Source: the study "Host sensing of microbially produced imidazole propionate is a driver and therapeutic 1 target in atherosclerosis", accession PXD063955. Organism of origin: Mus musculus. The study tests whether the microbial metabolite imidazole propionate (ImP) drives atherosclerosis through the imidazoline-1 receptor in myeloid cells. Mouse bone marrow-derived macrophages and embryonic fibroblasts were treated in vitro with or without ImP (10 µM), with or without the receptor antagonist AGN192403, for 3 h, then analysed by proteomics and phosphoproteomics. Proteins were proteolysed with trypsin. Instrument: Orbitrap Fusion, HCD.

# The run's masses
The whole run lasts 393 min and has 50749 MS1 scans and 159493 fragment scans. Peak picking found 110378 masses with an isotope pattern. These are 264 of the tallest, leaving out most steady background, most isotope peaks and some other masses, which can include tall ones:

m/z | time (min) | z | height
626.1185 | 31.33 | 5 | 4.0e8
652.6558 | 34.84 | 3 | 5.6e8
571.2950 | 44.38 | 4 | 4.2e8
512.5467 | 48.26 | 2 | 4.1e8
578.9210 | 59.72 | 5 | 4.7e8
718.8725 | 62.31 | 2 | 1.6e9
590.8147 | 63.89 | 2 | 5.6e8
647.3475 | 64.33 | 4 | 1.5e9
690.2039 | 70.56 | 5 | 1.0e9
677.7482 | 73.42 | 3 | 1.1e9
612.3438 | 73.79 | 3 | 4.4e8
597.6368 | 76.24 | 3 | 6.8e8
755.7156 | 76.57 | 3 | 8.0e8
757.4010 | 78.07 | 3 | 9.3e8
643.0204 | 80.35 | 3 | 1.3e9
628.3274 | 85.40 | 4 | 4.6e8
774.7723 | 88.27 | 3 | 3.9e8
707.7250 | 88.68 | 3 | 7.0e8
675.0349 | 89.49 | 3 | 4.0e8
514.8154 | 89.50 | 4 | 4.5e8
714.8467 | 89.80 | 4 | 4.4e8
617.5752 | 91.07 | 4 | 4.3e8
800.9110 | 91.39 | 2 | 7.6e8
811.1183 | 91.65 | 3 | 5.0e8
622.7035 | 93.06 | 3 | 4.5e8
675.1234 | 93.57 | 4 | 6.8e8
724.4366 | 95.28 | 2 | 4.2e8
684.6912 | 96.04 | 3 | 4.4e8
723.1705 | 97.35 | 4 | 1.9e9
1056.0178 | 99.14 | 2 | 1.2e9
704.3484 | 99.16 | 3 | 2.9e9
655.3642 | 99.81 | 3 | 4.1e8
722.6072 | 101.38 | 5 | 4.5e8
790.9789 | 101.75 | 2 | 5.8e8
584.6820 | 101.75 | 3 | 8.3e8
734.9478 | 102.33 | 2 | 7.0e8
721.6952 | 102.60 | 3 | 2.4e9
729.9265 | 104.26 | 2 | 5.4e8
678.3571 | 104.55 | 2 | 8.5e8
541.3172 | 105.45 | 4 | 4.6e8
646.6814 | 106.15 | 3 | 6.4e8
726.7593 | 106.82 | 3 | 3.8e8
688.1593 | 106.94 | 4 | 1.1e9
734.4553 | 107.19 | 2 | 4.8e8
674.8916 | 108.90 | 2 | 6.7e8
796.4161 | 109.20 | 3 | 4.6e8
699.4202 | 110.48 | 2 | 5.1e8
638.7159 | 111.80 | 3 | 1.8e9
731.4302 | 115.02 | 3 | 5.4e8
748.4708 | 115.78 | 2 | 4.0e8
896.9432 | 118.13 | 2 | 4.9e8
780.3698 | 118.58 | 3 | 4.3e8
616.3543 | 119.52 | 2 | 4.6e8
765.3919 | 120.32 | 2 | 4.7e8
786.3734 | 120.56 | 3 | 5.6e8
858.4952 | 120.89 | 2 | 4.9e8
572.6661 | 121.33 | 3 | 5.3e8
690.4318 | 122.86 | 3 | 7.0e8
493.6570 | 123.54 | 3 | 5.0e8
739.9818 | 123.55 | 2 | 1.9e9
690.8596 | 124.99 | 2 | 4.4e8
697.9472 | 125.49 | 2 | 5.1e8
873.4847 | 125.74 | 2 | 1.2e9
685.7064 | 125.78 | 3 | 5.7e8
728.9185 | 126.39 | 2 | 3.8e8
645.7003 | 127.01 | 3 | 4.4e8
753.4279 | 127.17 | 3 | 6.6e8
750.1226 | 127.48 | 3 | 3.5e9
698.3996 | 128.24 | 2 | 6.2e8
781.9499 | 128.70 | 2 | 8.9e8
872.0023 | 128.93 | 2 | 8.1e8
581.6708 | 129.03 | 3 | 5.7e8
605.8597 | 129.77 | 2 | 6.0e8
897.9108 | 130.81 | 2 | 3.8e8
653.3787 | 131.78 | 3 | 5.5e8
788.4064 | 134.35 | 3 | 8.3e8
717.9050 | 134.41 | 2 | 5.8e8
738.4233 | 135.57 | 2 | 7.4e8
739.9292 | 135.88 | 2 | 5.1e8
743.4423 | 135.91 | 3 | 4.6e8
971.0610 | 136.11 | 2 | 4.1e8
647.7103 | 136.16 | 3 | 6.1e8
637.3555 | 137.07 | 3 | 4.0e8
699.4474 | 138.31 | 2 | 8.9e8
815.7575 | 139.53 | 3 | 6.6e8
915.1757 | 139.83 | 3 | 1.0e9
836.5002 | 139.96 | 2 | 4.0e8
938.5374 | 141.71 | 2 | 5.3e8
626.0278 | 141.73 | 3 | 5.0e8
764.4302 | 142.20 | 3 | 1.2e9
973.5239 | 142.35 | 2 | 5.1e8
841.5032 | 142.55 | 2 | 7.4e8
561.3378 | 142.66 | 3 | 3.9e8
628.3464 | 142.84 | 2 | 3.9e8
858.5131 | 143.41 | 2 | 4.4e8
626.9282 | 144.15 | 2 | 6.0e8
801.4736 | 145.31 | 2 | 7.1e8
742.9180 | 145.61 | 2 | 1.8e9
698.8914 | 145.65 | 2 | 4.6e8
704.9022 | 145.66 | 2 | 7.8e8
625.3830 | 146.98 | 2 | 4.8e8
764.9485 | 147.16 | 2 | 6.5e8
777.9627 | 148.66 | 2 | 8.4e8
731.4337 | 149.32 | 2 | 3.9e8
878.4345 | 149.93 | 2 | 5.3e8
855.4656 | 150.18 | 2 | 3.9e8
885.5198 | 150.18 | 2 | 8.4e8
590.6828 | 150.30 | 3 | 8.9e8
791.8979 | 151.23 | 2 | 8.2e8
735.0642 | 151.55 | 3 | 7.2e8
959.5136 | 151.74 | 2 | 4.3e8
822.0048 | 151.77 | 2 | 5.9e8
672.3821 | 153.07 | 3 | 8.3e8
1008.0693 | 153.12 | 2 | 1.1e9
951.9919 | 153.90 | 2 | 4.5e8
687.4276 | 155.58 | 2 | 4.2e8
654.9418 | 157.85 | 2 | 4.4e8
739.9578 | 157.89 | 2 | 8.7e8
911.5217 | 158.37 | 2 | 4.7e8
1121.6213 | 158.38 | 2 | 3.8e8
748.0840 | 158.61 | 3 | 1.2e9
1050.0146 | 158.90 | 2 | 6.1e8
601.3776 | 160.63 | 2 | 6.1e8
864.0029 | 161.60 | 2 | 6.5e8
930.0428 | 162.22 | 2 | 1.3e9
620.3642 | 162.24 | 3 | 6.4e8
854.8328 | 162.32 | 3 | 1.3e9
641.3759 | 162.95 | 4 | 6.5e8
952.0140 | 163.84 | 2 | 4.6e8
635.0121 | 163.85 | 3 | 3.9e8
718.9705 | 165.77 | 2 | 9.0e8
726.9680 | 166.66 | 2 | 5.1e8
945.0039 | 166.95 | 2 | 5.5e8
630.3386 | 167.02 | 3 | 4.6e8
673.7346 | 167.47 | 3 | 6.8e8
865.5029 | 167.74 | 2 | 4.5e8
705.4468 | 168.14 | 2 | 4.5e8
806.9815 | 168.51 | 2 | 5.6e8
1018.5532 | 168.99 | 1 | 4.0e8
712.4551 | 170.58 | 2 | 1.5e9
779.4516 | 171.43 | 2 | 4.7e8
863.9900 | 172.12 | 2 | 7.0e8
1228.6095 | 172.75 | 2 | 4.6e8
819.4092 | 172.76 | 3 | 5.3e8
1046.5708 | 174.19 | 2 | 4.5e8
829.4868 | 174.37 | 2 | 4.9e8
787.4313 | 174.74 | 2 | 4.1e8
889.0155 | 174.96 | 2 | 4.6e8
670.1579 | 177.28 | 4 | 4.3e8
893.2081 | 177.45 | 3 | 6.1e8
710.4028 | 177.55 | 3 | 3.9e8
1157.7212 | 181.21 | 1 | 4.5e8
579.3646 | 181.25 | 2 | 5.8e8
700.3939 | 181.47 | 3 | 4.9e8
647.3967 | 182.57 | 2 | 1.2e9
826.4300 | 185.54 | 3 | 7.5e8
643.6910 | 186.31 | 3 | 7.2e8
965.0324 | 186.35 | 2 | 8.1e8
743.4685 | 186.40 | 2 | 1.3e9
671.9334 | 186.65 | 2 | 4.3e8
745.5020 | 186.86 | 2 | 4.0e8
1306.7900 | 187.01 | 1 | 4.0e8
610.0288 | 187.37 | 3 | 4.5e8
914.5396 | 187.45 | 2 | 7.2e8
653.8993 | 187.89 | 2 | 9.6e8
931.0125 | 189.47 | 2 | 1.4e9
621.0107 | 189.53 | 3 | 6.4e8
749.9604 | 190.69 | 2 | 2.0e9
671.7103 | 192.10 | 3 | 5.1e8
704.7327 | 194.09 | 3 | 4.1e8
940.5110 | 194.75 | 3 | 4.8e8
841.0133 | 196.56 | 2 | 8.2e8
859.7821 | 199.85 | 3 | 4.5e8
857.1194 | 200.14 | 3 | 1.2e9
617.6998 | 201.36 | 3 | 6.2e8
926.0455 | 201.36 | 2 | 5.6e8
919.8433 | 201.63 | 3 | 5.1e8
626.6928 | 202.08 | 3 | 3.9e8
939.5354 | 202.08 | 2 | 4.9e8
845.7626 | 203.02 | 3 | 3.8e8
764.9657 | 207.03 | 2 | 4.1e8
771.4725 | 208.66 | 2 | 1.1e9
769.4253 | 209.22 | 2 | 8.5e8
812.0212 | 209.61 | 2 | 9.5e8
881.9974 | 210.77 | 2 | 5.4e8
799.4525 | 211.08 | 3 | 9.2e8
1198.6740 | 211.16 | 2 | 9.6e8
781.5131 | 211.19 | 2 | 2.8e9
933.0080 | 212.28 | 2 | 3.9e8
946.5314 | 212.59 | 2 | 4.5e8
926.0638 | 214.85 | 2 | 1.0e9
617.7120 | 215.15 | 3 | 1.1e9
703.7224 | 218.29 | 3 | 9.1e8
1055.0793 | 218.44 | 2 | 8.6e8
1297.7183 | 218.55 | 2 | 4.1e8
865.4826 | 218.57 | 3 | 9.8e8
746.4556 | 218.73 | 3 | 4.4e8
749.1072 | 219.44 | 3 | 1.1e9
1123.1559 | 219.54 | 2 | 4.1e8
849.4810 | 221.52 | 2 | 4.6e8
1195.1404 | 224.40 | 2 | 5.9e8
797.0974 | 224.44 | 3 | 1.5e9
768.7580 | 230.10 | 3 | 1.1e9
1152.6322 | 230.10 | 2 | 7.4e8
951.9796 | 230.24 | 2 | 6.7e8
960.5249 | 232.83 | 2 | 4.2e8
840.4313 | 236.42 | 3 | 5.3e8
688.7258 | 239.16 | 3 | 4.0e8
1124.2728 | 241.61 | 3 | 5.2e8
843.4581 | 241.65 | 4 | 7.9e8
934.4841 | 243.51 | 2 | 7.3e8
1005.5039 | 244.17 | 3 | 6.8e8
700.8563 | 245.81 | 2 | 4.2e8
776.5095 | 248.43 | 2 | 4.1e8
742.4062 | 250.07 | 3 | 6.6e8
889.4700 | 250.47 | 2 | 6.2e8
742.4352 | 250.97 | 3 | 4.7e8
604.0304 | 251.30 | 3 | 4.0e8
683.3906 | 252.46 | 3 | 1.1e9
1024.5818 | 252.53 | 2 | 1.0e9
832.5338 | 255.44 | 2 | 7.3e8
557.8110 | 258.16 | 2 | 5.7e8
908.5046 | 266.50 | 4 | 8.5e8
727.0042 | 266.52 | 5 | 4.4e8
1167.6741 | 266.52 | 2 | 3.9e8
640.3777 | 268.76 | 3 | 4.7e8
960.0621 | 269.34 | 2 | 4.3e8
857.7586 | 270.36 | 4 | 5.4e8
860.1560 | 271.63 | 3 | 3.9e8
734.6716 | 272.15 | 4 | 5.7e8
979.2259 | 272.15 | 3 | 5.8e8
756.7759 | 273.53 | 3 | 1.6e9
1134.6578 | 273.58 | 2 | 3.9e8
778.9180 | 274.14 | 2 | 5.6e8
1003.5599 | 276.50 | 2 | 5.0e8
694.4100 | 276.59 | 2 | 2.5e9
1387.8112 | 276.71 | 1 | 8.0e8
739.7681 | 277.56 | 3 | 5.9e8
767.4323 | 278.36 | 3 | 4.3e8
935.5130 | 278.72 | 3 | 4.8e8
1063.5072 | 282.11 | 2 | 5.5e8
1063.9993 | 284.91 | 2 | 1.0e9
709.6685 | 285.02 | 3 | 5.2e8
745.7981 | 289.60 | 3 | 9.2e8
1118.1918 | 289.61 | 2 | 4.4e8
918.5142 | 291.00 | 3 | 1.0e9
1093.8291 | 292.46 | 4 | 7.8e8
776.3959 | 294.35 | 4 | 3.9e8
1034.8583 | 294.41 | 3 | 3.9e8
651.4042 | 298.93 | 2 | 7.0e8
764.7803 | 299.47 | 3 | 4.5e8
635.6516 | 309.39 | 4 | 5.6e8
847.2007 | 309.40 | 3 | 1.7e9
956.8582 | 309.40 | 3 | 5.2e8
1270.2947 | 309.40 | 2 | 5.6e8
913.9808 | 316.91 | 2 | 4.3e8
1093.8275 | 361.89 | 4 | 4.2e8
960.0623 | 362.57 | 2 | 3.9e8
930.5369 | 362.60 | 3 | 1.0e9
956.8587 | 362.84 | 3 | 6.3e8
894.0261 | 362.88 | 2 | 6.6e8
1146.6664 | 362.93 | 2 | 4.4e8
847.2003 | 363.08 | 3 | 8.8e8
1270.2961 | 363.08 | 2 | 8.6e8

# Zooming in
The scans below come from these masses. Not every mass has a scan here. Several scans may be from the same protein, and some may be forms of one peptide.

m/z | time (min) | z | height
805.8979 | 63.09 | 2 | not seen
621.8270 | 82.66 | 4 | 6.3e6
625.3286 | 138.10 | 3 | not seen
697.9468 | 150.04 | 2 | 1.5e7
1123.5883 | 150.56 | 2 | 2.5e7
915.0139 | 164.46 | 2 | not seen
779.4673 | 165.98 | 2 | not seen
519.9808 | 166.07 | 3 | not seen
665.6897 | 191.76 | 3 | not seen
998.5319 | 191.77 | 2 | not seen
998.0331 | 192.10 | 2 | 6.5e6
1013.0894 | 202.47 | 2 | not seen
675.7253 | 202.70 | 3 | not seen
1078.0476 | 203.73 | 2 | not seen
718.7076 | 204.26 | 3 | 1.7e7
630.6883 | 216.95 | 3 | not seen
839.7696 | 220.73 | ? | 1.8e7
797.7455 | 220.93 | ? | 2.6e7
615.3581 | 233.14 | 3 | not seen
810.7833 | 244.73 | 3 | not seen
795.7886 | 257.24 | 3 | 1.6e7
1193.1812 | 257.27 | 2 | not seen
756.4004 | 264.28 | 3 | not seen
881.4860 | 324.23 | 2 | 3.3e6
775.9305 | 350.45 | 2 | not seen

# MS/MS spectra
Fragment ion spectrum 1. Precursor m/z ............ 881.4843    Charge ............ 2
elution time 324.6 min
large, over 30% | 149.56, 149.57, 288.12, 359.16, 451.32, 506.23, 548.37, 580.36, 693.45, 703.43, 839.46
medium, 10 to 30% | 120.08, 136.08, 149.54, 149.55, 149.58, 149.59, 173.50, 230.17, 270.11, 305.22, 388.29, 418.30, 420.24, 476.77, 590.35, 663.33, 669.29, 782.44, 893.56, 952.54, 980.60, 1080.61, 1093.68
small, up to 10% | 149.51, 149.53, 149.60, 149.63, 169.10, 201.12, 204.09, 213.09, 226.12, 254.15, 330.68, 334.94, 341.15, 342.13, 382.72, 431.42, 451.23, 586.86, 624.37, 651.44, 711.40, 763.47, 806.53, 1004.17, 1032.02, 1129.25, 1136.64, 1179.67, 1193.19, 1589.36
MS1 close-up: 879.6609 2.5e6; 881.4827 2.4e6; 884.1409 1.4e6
Matched peaks:
mz,ion
451.32,y1
580.36,y2
693.45,y3
806.53,y4
893.56,y5
980.60,y6
1093.68,y7
288.12,b3
359.16,b4
506.23,b5
669.29,b6
213.09,b2-H2O
270.11,b3-H2O
341.15,b4-H2O
201.12,internal-IS
120.08,imm(F)
136.08,imm(Y)
305.22,whole tag
Likeliest peptide: [+42.0106]-STGAFYISSLLEK[+304.2071] (99%)

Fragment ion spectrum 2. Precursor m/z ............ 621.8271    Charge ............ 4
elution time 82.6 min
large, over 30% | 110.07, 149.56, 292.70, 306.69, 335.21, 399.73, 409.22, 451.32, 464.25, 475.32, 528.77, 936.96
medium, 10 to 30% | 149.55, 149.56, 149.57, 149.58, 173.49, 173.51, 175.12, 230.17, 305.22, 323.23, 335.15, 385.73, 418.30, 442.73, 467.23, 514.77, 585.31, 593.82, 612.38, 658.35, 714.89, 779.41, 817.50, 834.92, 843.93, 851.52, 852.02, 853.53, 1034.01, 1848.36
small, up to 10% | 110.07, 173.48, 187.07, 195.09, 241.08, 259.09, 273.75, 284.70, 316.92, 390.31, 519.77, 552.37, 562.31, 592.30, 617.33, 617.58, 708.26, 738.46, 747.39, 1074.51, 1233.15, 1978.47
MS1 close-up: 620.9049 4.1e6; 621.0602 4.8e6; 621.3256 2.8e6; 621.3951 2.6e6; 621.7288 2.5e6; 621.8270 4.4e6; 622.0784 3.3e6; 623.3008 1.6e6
Matched peaks:
mz,ion
175.12,y1
409.22,y3
593.82,y7^2
658.35,y8^2
714.89,y9^2
779.41,y10^2
843.93,y11^2
936.96,y13^2
1034.01,y15^2
418.30,b1
475.32,b2
612.38,b3
306.69,b3^2
335.21,b4^2
399.73,b5^2
464.25,b6^2
528.77,b7^2
585.31,b8^2
834.92,y11-H2O^2
519.77,b7-H2O^2
390.31,a1
617.33,p-H2O^4
187.07,internal-GE
195.09,internal-GH
241.08,internal-EE-H2O
259.09,internal-EE
110.07,imm(H)
305.22,whole tag
617.58,p-H2O^4 13C
Likeliest peptide: [+304.2071]-LGHGEEELETEK[+304.2071]DFSR (99%)

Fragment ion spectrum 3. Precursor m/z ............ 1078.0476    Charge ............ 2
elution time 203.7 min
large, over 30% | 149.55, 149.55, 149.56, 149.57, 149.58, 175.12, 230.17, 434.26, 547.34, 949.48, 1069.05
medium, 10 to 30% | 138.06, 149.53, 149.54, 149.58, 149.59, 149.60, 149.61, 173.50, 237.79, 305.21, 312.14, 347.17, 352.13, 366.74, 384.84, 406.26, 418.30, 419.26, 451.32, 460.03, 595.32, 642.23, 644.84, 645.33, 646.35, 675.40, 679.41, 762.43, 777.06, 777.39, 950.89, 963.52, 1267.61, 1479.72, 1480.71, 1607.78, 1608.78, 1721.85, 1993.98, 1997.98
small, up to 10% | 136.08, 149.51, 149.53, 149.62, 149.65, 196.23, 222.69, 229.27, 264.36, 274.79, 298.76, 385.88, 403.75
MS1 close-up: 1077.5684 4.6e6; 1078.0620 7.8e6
Matched peaks:
mz,ion
175.12,y1
347.17,y3
646.35,y6
777.39,y7
949.48,y9
1479.72,y14
1607.78,y15
434.26,b1
547.34,b2
675.40,b3
762.43,b4
963.52,b6
406.26,a1
1069.05,p-NH3^2
305.21,whole tag
1608.78,y15 13C
Likeliest peptide: [+304.2071]-EIQSSNLETAMSVIGDR with an M+1 precursor (30%); or [+304.2071]-EIQSSN[+0.9840]LETAMSVIGDR (15%)
A deamidated peptide is hard to tell from a heavier isotope of the unmodified one.

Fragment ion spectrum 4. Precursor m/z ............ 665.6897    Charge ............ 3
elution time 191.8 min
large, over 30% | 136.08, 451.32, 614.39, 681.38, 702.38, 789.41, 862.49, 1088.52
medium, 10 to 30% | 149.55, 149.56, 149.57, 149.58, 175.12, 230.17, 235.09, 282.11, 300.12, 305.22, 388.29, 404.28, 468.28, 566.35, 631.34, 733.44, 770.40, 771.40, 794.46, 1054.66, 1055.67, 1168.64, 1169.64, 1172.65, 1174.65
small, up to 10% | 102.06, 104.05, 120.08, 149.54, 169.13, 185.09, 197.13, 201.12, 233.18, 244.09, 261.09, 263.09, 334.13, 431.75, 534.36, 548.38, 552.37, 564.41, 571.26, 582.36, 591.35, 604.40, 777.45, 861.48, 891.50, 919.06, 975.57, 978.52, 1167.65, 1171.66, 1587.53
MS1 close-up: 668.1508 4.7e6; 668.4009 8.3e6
Matched peaks:
mz,ion
451.32,y1
566.35,y2
681.38,y3
794.46,y4
468.28,b1
631.34,b2
702.38,b3
789.41,b4
1088.52,b7
771.40,b4-H2O
185.09,internal-SP
282.11,internal-PSD-H2O
300.12,internal-PSD
136.08,imm(Y)
305.22,whole tag
Likeliest peptide: [+304.2071]-YYASPSDLLDDK[+304.2071] (99%)

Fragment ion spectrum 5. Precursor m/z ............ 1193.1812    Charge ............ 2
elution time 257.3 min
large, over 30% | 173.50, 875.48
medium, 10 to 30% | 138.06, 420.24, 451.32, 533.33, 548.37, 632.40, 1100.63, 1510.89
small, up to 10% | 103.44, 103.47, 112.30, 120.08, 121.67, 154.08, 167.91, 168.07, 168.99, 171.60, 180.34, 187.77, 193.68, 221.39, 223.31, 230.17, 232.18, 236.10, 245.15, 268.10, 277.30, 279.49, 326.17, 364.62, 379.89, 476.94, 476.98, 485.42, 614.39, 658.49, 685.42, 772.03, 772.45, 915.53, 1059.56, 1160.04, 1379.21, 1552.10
Matched peaks:
mz,ion
451.32,y1
614.39,y2
685.42,y3
772.45,y4
1100.63,y8
1510.89,y12
420.24,b1
533.33,b2
632.40,b3
875.48,b5
1059.56,b7
Likeliest peptide: [+304.2071]-DLVQDPSLLGGTISAYK[+304.2071] (99%)

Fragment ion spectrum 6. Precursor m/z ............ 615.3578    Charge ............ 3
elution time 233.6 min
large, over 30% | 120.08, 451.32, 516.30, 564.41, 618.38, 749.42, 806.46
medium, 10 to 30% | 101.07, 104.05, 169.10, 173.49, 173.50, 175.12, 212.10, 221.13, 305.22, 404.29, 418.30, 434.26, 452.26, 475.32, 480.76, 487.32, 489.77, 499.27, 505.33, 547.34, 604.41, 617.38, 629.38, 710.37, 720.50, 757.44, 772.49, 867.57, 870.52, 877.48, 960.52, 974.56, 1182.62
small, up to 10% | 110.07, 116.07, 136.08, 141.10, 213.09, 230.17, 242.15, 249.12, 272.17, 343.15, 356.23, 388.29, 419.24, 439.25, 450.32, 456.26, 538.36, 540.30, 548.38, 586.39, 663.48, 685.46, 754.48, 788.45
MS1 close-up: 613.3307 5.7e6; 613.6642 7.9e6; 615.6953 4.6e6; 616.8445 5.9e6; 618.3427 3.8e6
Matched peaks:
mz,ion
175.12,y1
419.24,y3
516.30,y4
629.38,y5
757.44,y6
870.52,y7
404.29,b1
505.33,b2
604.41,b3
806.46,b5
974.56,b7
499.27,y4-NH3
487.32,b2-H2O
586.39,b3-H2O
788.45,b5-H2O
101.07,imm(Q)
120.08,imm(F)
305.22,whole tag
Likeliest peptide: [+304.2071]-VTVSDPALQIPPFR (99%)
Probable co-eluting peptide: [+304.2071]-ELAMQTFGVLK[+304.2071] [z=3] - y1 451.32, b2 547.34, y2 564.41, b3 618.38, y3 663.48, y4 720.50, b4 749.42, y5 867.57, b5 877.48, b8 1182.62

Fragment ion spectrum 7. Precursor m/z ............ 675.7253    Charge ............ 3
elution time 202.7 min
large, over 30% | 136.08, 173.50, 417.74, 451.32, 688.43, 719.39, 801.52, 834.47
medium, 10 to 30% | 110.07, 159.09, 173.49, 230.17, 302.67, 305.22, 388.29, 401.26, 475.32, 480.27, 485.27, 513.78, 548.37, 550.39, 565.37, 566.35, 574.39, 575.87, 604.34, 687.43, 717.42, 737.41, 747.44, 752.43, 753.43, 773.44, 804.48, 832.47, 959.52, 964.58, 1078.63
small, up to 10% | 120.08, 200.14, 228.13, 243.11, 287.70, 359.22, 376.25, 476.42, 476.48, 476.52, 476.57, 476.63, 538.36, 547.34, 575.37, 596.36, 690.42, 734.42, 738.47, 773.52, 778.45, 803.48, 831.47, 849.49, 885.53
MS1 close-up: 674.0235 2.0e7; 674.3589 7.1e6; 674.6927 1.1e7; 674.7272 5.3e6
Matched peaks:
mz,ion
451.32,y1
565.37,y2
737.41,y4
834.47,y5
417.74,y5^2
832.47,y12^2
475.32,b2
574.39,b3
688.43,b4
801.52,b5
964.58,b6
1078.63,b7
773.52,a5
200.14,internal-NL-CO
228.13,internal-NL
136.08,imm(Y)
305.22,whole tag
Likeliest peptide: [+304.2071]-GLVNLYNLPGDNK[+304.2071] (99%)

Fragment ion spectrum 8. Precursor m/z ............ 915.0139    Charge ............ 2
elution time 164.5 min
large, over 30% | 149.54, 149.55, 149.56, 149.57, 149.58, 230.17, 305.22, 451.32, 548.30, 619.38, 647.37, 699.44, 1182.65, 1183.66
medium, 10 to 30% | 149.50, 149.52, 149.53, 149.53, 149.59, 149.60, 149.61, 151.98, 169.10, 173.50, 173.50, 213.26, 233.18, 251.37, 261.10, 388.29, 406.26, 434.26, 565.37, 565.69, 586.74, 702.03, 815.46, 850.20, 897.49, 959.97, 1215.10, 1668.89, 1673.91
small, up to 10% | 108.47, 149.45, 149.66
Matched peaks:
mz,ion
451.32,y1
699.44,y3
1182.65,y7
434.26,b1
548.30,b2
647.37,b3
815.46,b5
406.26,a1
619.38,a3
305.22,whole tag
1183.66,y7 13C
Likeliest peptide: [+304.2071]-ENVPAWETFK[+304.2071] (90%)

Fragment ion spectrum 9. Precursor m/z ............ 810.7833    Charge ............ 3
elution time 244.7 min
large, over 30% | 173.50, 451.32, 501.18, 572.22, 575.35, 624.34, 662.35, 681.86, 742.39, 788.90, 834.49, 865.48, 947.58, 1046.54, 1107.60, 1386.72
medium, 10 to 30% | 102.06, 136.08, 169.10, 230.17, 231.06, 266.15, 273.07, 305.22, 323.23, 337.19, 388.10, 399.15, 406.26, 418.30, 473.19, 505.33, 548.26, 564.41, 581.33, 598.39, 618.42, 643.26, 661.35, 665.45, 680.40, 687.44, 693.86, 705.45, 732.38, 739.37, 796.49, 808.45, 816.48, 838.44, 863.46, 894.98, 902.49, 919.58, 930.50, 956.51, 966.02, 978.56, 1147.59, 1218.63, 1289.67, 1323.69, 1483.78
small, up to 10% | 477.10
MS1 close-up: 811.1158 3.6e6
Matched peaks:
mz,ion
548.26,y4
661.35,y5
732.38,y6
902.49,y8
1046.54,y10
1147.59,y11
1218.63,y12
1289.67,y13
1386.72,y14
693.86,y14^2
1483.78,y15
742.39,y15^2
863.46,y17^2
406.26,b1
505.33,b2
618.42,b3
705.45,b4
834.49,b5
947.58,b6
687.44,b4-H2O
816.48,b5-H2O
919.58,a6
266.15,internal-PPA
337.19,internal-PPAA
102.06,imm(E)
305.22,whole tag
Likeliest peptide: [+304.2071]-TVLSELPPAATGSGLAINVC[+57.0215]R (99%)

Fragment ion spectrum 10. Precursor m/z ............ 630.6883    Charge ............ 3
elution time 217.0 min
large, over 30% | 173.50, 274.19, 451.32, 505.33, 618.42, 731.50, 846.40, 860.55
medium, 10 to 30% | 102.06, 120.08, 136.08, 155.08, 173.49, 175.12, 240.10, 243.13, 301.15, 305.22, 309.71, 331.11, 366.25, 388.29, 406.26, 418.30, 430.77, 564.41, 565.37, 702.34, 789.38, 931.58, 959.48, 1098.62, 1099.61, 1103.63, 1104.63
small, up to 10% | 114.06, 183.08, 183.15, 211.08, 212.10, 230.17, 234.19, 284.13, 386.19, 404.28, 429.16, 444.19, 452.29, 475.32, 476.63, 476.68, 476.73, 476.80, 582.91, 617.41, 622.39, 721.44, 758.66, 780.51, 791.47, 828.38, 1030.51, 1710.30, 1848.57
Matched peaks:
mz,ion
175.12,y1
274.19,y2
702.34,y6
789.38,y7
846.40,y8
959.48,y9
1030.51,y10
406.26,b1
505.33,b2
618.42,b3
731.50,b4
860.55,b5
931.58,b6
386.19,y7-H2O^2
828.38,y8-H2O
243.13,internal-LE
429.16,internal-PSED
102.06,imm(E)
305.22,whole tag
Likeliest peptide: [+304.2071]-TVLLEALGSPSEDVR (99%)

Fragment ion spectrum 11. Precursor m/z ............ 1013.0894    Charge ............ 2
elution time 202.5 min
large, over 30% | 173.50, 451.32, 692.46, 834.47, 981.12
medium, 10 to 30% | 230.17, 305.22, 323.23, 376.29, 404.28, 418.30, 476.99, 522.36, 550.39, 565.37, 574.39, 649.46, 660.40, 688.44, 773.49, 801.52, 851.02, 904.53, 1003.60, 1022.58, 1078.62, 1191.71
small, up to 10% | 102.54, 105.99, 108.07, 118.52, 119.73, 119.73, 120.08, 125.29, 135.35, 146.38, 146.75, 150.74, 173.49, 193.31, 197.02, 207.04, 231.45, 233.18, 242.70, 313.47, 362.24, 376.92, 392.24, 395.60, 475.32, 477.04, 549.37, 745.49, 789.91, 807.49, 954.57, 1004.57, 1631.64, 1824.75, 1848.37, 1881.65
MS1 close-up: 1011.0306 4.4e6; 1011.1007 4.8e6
The same neutral mass as scan 7, in a different charge state and at about the same time. The peaks in common include that scan's b2, b3, b4, b5, b7, y1, y2 and y5.
Matched peaks:
mz,ion
451.32,y1
565.37,y2
834.47,y5
362.24,b1
475.32,b2
574.39,b3
688.44,b4
801.52,b5
1078.62,b7
1191.71,b8
1004.57,p-NH3^2
305.22,whole tag
Likeliest peptide: [+304.2071]-GLVNLYNLPGDNK[+304.2071] (99%)

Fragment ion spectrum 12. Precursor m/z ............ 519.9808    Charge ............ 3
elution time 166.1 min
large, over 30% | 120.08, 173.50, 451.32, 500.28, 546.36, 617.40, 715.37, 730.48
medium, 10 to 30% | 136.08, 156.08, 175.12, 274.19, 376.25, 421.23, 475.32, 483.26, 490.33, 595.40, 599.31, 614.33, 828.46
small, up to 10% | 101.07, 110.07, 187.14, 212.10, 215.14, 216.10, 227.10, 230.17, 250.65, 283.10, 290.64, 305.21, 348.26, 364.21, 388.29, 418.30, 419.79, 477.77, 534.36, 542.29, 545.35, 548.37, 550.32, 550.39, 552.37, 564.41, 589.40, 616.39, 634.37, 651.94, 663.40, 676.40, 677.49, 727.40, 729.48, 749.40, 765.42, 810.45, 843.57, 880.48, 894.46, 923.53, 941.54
Matched peaks:
mz,ion
175.12,y1
274.19,y2
500.28,y4
250.65,y4^2
614.33,y5
715.37,y6
828.46,y7
941.54,y8
376.25,b1
475.32,b2
546.36,b3
617.40,b4
730.48,b5
843.57,b6
483.26,y4-NH3
810.45,y7-H2O
923.53,y8-H2O
348.26,a1
589.40,a4
187.14,internal-LT-CO
212.10,internal-NP
215.14,internal-LT
216.10,internal-TN
227.10,internal-PE
305.21,whole tag
Likeliest peptide: [+304.2071]-AVAALLTNPEVR (99%)

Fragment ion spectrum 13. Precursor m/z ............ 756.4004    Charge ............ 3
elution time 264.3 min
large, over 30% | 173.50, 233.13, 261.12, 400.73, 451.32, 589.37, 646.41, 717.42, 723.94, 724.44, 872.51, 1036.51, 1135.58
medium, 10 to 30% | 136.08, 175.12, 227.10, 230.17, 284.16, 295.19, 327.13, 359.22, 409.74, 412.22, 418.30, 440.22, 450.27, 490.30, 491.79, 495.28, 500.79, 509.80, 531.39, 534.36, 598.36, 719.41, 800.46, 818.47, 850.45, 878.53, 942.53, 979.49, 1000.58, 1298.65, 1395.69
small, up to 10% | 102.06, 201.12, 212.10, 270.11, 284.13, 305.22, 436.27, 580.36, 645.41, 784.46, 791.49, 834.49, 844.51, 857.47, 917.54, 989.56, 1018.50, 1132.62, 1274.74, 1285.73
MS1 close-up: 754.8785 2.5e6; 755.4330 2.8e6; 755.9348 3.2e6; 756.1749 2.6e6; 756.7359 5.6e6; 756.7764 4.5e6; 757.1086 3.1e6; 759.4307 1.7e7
Matched peaks:
mz,ion
175.12,y1
719.41,y7
850.45,y8
979.49,y9
1036.51,y10
1135.58,y11
1298.65,y12
1395.69,y13
418.30,b1
531.39,b2
646.41,b3
872.51,b5
1132.62,b7
1018.50,y10-H2O
844.51,a5
102.06,imm(E)
136.08,imm(Y)
305.22,whole tag
Likeliest peptide: [+304.2071]-LLDPEPYVGEMSTATLAR (99%)

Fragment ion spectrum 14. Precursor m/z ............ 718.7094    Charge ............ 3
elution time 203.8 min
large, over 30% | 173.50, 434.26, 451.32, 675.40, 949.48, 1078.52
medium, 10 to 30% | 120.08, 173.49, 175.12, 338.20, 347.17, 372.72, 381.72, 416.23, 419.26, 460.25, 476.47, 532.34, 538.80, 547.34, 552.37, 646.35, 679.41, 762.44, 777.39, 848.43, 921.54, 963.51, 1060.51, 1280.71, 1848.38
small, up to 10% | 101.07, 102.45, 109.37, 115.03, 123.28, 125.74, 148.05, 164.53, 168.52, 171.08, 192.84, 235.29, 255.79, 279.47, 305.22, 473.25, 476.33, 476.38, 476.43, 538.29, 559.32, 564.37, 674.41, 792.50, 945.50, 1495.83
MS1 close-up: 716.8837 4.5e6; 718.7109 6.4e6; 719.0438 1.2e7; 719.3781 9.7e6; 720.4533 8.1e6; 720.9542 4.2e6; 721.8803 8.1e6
Matched peaks:
mz,ion
175.12,y1
347.17,y3
460.25,y4
559.32,y5
646.35,y6
777.39,y7
848.43,y8
949.48,y9
1078.52,y10
434.26,b1
547.34,b2
675.40,b3
762.44,b4
963.51,b6
1060.51,y10-H2O
945.50,b6-H2O
101.07,imm(Q)
305.22,whole tag
Likeliest peptide: [+304.2071]-EIQSSNLETAMSVIGDR (99%)

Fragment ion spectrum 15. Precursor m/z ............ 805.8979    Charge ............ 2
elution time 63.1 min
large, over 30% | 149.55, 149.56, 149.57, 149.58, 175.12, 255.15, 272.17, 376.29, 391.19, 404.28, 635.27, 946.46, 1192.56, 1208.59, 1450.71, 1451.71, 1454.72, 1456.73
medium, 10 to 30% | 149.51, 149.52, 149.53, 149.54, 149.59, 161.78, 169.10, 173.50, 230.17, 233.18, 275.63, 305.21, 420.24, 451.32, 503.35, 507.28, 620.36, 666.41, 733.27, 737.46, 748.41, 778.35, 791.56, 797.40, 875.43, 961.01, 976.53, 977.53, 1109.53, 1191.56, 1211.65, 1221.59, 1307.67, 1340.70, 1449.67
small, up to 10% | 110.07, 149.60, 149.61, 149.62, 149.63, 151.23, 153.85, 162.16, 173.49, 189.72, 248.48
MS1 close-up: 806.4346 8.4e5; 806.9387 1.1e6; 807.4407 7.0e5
Matched peaks:
mz,ion
175.12,y1
391.19,y3
635.27,y5
1191.56,y10
420.24,b1
507.28,b2
620.36,b3
976.53,b6
733.27,y6-NH3
305.21,whole tag
1192.56,y10 13C
Likeliest peptide: [+304.2071]-DSIQLDEDSER (99%)

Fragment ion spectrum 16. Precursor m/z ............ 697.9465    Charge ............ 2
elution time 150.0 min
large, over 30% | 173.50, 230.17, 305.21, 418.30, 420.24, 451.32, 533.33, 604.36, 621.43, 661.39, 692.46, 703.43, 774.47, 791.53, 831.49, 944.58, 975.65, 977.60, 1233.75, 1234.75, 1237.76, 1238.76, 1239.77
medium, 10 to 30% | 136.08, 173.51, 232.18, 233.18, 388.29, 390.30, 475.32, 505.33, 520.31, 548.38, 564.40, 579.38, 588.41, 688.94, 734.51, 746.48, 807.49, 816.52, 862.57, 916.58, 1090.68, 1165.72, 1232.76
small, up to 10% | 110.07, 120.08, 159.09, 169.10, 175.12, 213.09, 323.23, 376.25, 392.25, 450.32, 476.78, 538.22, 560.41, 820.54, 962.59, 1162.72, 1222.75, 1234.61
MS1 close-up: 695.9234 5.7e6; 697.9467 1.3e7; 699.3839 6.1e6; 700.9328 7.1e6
Matched peaks:
mz,ion
451.32,y1
564.40,y2
621.43,y3
734.51,y4
791.53,y5
862.57,y6
975.65,y7
420.24,b1
533.33,b2
604.36,b3
661.39,b4
774.47,b5
831.49,b6
944.58,b7
392.25,a1
505.33,a2
746.48,a5
916.58,a7
688.94,p-H2O^2
305.21,whole tag
Likeliest peptide: [+304.2071]-DIAGIGLK[+304.2071] (99%)

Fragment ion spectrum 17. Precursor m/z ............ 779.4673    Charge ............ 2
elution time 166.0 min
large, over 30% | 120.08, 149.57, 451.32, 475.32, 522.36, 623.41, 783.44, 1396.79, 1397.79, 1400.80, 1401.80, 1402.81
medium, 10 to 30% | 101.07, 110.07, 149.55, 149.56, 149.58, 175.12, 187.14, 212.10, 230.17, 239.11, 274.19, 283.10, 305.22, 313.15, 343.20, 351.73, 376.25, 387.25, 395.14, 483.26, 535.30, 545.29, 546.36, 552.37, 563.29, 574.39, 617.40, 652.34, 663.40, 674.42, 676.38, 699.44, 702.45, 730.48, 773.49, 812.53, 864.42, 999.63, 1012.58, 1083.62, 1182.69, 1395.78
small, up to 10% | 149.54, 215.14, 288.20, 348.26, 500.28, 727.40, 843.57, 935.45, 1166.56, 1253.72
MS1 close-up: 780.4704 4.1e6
The same neutral mass as scan 12, in a different charge state and at about the same time. Shared peaks include scan 12's b2, b3, b4, b5, b6, y1, y2 and y4.
Matched peaks:
mz,ion
175.12,y1
274.19,y2
500.28,y4
1012.58,y9
1083.62,y10
1182.69,y11
376.25,b1
475.32,b2
546.36,b3
617.40,b4
730.48,b5
843.57,b6
483.26,y4-NH3
348.26,a1
305.22,whole tag
Likeliest peptide: [+304.2071]-AVAALLTNPEVR (99%)

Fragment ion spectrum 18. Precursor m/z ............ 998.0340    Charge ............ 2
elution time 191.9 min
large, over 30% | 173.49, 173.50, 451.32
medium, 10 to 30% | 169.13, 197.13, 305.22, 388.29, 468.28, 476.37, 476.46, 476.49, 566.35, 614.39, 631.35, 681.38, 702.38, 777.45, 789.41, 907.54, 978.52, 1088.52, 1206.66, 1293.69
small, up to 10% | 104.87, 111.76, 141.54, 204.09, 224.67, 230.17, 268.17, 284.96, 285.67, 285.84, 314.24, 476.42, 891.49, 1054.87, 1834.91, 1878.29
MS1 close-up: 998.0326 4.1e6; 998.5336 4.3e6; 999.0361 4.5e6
The same neutral mass as scan 4, in a different charge state and at about the same time. Recurring here: scan 4's b1, b2, b3, b4, b7, y1, y2 and y3.
Matched peaks:
mz,ion
451.32,y1
566.35,y2
681.38,y3
907.54,y5
1206.66,y8
1293.69,y9
468.28,b1
631.35,b2
702.38,b3
789.41,b4
1088.52,b7
305.22,whole tag
Likeliest peptide: [+304.2071]-YYASPSDLLDDK[+304.2071] (99%)

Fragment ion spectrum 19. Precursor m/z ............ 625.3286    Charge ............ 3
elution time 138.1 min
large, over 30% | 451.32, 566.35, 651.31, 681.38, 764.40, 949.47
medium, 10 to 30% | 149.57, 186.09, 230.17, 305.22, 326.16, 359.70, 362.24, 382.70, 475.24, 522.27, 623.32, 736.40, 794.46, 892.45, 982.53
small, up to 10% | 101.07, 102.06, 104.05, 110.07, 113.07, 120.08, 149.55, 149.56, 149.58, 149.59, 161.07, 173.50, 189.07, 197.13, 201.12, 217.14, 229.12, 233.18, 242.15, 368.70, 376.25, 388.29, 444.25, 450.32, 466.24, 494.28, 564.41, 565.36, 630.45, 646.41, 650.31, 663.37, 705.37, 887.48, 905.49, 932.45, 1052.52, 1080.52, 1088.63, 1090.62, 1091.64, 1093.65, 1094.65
Matched peaks:
mz,ion
451.32,y1
566.35,y2
681.38,y3
794.46,y4
982.53,y6
362.24,b1
522.27,b2
651.31,b3
764.40,b4
892.45,b5
949.47,b6
1080.52,b7
663.37,y3-H2O
932.45,b6-NH3
494.28,a2
623.32,a3
736.40,a4
1052.52,a7
161.07,internal-GM-CO
186.09,internal-QG
189.07,internal-GM
201.12,internal-LD-CO
229.12,internal-LD
242.15,internal-IQ
101.07,imm(Q)
102.06,imm(E)
104.05,imm(M)
305.22,whole tag
Likeliest peptide: [+304.2071]-GC[+57.0215]EIQGMLDDK[+304.2071] (99%)

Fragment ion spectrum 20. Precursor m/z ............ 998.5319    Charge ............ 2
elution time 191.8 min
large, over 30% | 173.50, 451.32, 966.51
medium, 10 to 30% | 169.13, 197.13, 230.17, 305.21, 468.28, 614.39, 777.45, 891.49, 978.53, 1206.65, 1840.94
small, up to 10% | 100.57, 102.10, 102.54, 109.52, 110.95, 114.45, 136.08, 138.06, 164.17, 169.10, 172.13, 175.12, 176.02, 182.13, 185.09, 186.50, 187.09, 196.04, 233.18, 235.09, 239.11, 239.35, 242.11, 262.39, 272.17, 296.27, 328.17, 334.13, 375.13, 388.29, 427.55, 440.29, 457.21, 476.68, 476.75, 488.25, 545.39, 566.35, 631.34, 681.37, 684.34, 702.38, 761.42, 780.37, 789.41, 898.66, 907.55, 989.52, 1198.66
Matched peaks:
mz,ion
451.32,y1
566.35,y2
681.37,y3
907.55,y5
1206.65,y8
468.28,b1
631.34,b2
702.38,b3
789.41,b4
440.29,a1
761.42,a4
989.52,p-NH3^2
136.08,imm(Y)
305.21,whole tag
Likeliest peptide: [+304.2071]-YYASPSDLLDDK[+304.2071] with an M+1 precursor (99%)

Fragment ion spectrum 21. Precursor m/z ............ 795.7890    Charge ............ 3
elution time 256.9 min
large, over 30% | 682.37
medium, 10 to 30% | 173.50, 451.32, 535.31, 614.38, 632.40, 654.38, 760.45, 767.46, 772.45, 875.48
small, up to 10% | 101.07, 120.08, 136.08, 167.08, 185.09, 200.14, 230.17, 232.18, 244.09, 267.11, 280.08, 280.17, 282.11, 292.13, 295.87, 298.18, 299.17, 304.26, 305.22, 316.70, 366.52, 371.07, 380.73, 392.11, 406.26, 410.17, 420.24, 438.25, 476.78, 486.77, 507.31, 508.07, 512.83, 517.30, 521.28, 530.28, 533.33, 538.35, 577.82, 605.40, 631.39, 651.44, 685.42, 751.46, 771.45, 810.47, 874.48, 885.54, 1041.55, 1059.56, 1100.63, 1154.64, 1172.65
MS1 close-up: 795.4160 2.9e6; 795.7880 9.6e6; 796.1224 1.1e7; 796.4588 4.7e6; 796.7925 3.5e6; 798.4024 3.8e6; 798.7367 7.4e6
The same neutral mass as scan 5, in a different charge state and at about the same time. The peaks in common include scan 5's b3, b5, b7, y1, y2, y3, y4 and y8.
Matched peaks:
mz,ion
451.32,y1
614.38,y2
685.42,y3
772.45,y4
885.54,y5
1100.63,y8
420.24,b1
533.33,b2
632.40,b3
760.45,b4
875.48,b5
1059.56,b7
1172.65,b8
1041.55,b7-H2O
1154.64,b8-H2O
280.17,internal-PSL-H2O
298.18,internal-PSL
101.07,imm(Q)
136.08,imm(Y)
305.22,whole tag
Likeliest peptide: [+304.2071]-DLVQDPSLLGGTISAYK[+304.2071] (99%)

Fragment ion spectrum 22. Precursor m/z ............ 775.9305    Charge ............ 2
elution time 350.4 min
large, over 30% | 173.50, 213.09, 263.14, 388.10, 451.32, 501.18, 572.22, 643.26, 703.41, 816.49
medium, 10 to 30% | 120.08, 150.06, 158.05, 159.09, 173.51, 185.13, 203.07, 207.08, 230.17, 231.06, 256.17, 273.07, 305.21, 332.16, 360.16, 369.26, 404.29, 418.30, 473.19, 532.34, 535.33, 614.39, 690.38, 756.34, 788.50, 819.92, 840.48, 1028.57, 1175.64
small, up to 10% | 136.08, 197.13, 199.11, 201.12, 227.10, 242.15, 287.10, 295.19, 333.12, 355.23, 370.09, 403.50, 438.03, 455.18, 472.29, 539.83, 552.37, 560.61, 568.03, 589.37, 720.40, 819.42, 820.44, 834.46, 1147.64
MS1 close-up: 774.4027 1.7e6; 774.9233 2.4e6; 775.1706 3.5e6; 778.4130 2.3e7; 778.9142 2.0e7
Matched peaks:
mz,ion
263.14,y2
404.29,b1
532.34,b3
589.37,b4
703.41,b5
816.49,b6
1028.57,b8
1175.64,b9
788.50,a6
360.16,internal-PDF
120.08,imm(F)
305.21,whole tag
Likeliest peptide: [+304.2071]-VGAGNLPDFLPF (99%)

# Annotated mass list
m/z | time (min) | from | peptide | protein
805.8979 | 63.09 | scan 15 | [+304.2071]-DSIQLDEDSER | Cand2
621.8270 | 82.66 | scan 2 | [+304.2071]-LGHGEEELETEK[+304.2071]DFSR | Aqr
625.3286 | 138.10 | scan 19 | [+304.2071]-GC[+57.0215]EIQGMLDDK[+304.2071] | Aqr
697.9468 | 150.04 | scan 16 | [+304.2071]-DIAGIGLK[+304.2071] | Cand2
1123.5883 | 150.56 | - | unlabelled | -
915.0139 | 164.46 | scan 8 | [+304.2071]-ENVPAWETFK[+304.2071] | Aqr
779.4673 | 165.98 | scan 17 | [+304.2071]-AVAALLTNPEVR | Cand2
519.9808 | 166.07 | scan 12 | [+304.2071]-AVAALLTNPEVR | Cand2
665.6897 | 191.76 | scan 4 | [+304.2071]-YYASPSDLLDDK[+304.2071] | Med1
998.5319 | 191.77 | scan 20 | [+304.2071]-YYASPSDLLDDK[+304.2071] with an M+1 precursor | Med1
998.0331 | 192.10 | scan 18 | [+304.2071]-YYASPSDLLDDK[+304.2071] | Med1
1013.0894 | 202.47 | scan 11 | [+304.2071]-GLVNLYNLPGDNK[+304.2071] | Med1
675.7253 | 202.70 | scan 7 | [+304.2071]-GLVNLYNLPGDNK[+304.2071] | Med1
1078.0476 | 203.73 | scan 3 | [+304.2071]-EIQSSNLETAMSVIGDR with an M+1 precursor (only a guess) | Hypk, if the peptide is right
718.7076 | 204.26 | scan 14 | [+304.2071]-EIQSSNLETAMSVIGDR | Hypk
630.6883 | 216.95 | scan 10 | [+304.2071]-TVLLEALGSPSEDVR | Cand2
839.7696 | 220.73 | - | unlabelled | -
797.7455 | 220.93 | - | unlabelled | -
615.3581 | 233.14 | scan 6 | [+304.2071]-VTVSDPALQIPPFR | Aqr
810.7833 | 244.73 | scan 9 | [+304.2071]-TVLSELPPAATGSGLAINVC[+57.0215]R | Cand2
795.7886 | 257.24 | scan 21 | [+304.2071]-DLVQDPSLLGGTISAYK[+304.2071] | Gphn
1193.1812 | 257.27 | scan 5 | [+304.2071]-DLVQDPSLLGGTISAYK[+304.2071] | Gphn
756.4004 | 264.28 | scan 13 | [+304.2071]-LLDPEPYVGEMSTATLAR | Cand2
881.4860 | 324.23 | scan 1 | [+42.0106]-STGAFYISSLLEK[+304.2071] | Cand2
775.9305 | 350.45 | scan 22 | [+304.2071]-VGAGNLPDFLPF | Cand2

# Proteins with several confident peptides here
- Scans 1, 9, 10, 12, 13, 15, 16, 17 and 22: 8 peptides of Cullin-associated NEDD8-dissociated protein 2 (Cand2, Q6ZQ73). These scans cover residues 2-14, 37-47, 104-132, 559-576, 863-877, 887-898 and 1183-1194 of its 1235 residues.
- Scans 2, 6, 8 and 19: 4 peptides of RNA helicase aquarius (Aqr, Q8CFQ3). These scans cover residues 104-113, 594-604, 735-748 and 879-894 of its 1481 residues.
- Scans 4, 7, 11, 18 and 20: 2 peptides of Mediator of RNA polymerase II transcription subunit 1 (Med1, Q925J9). These scans cover residues 156-168 and 224-235 of its 1575 residues.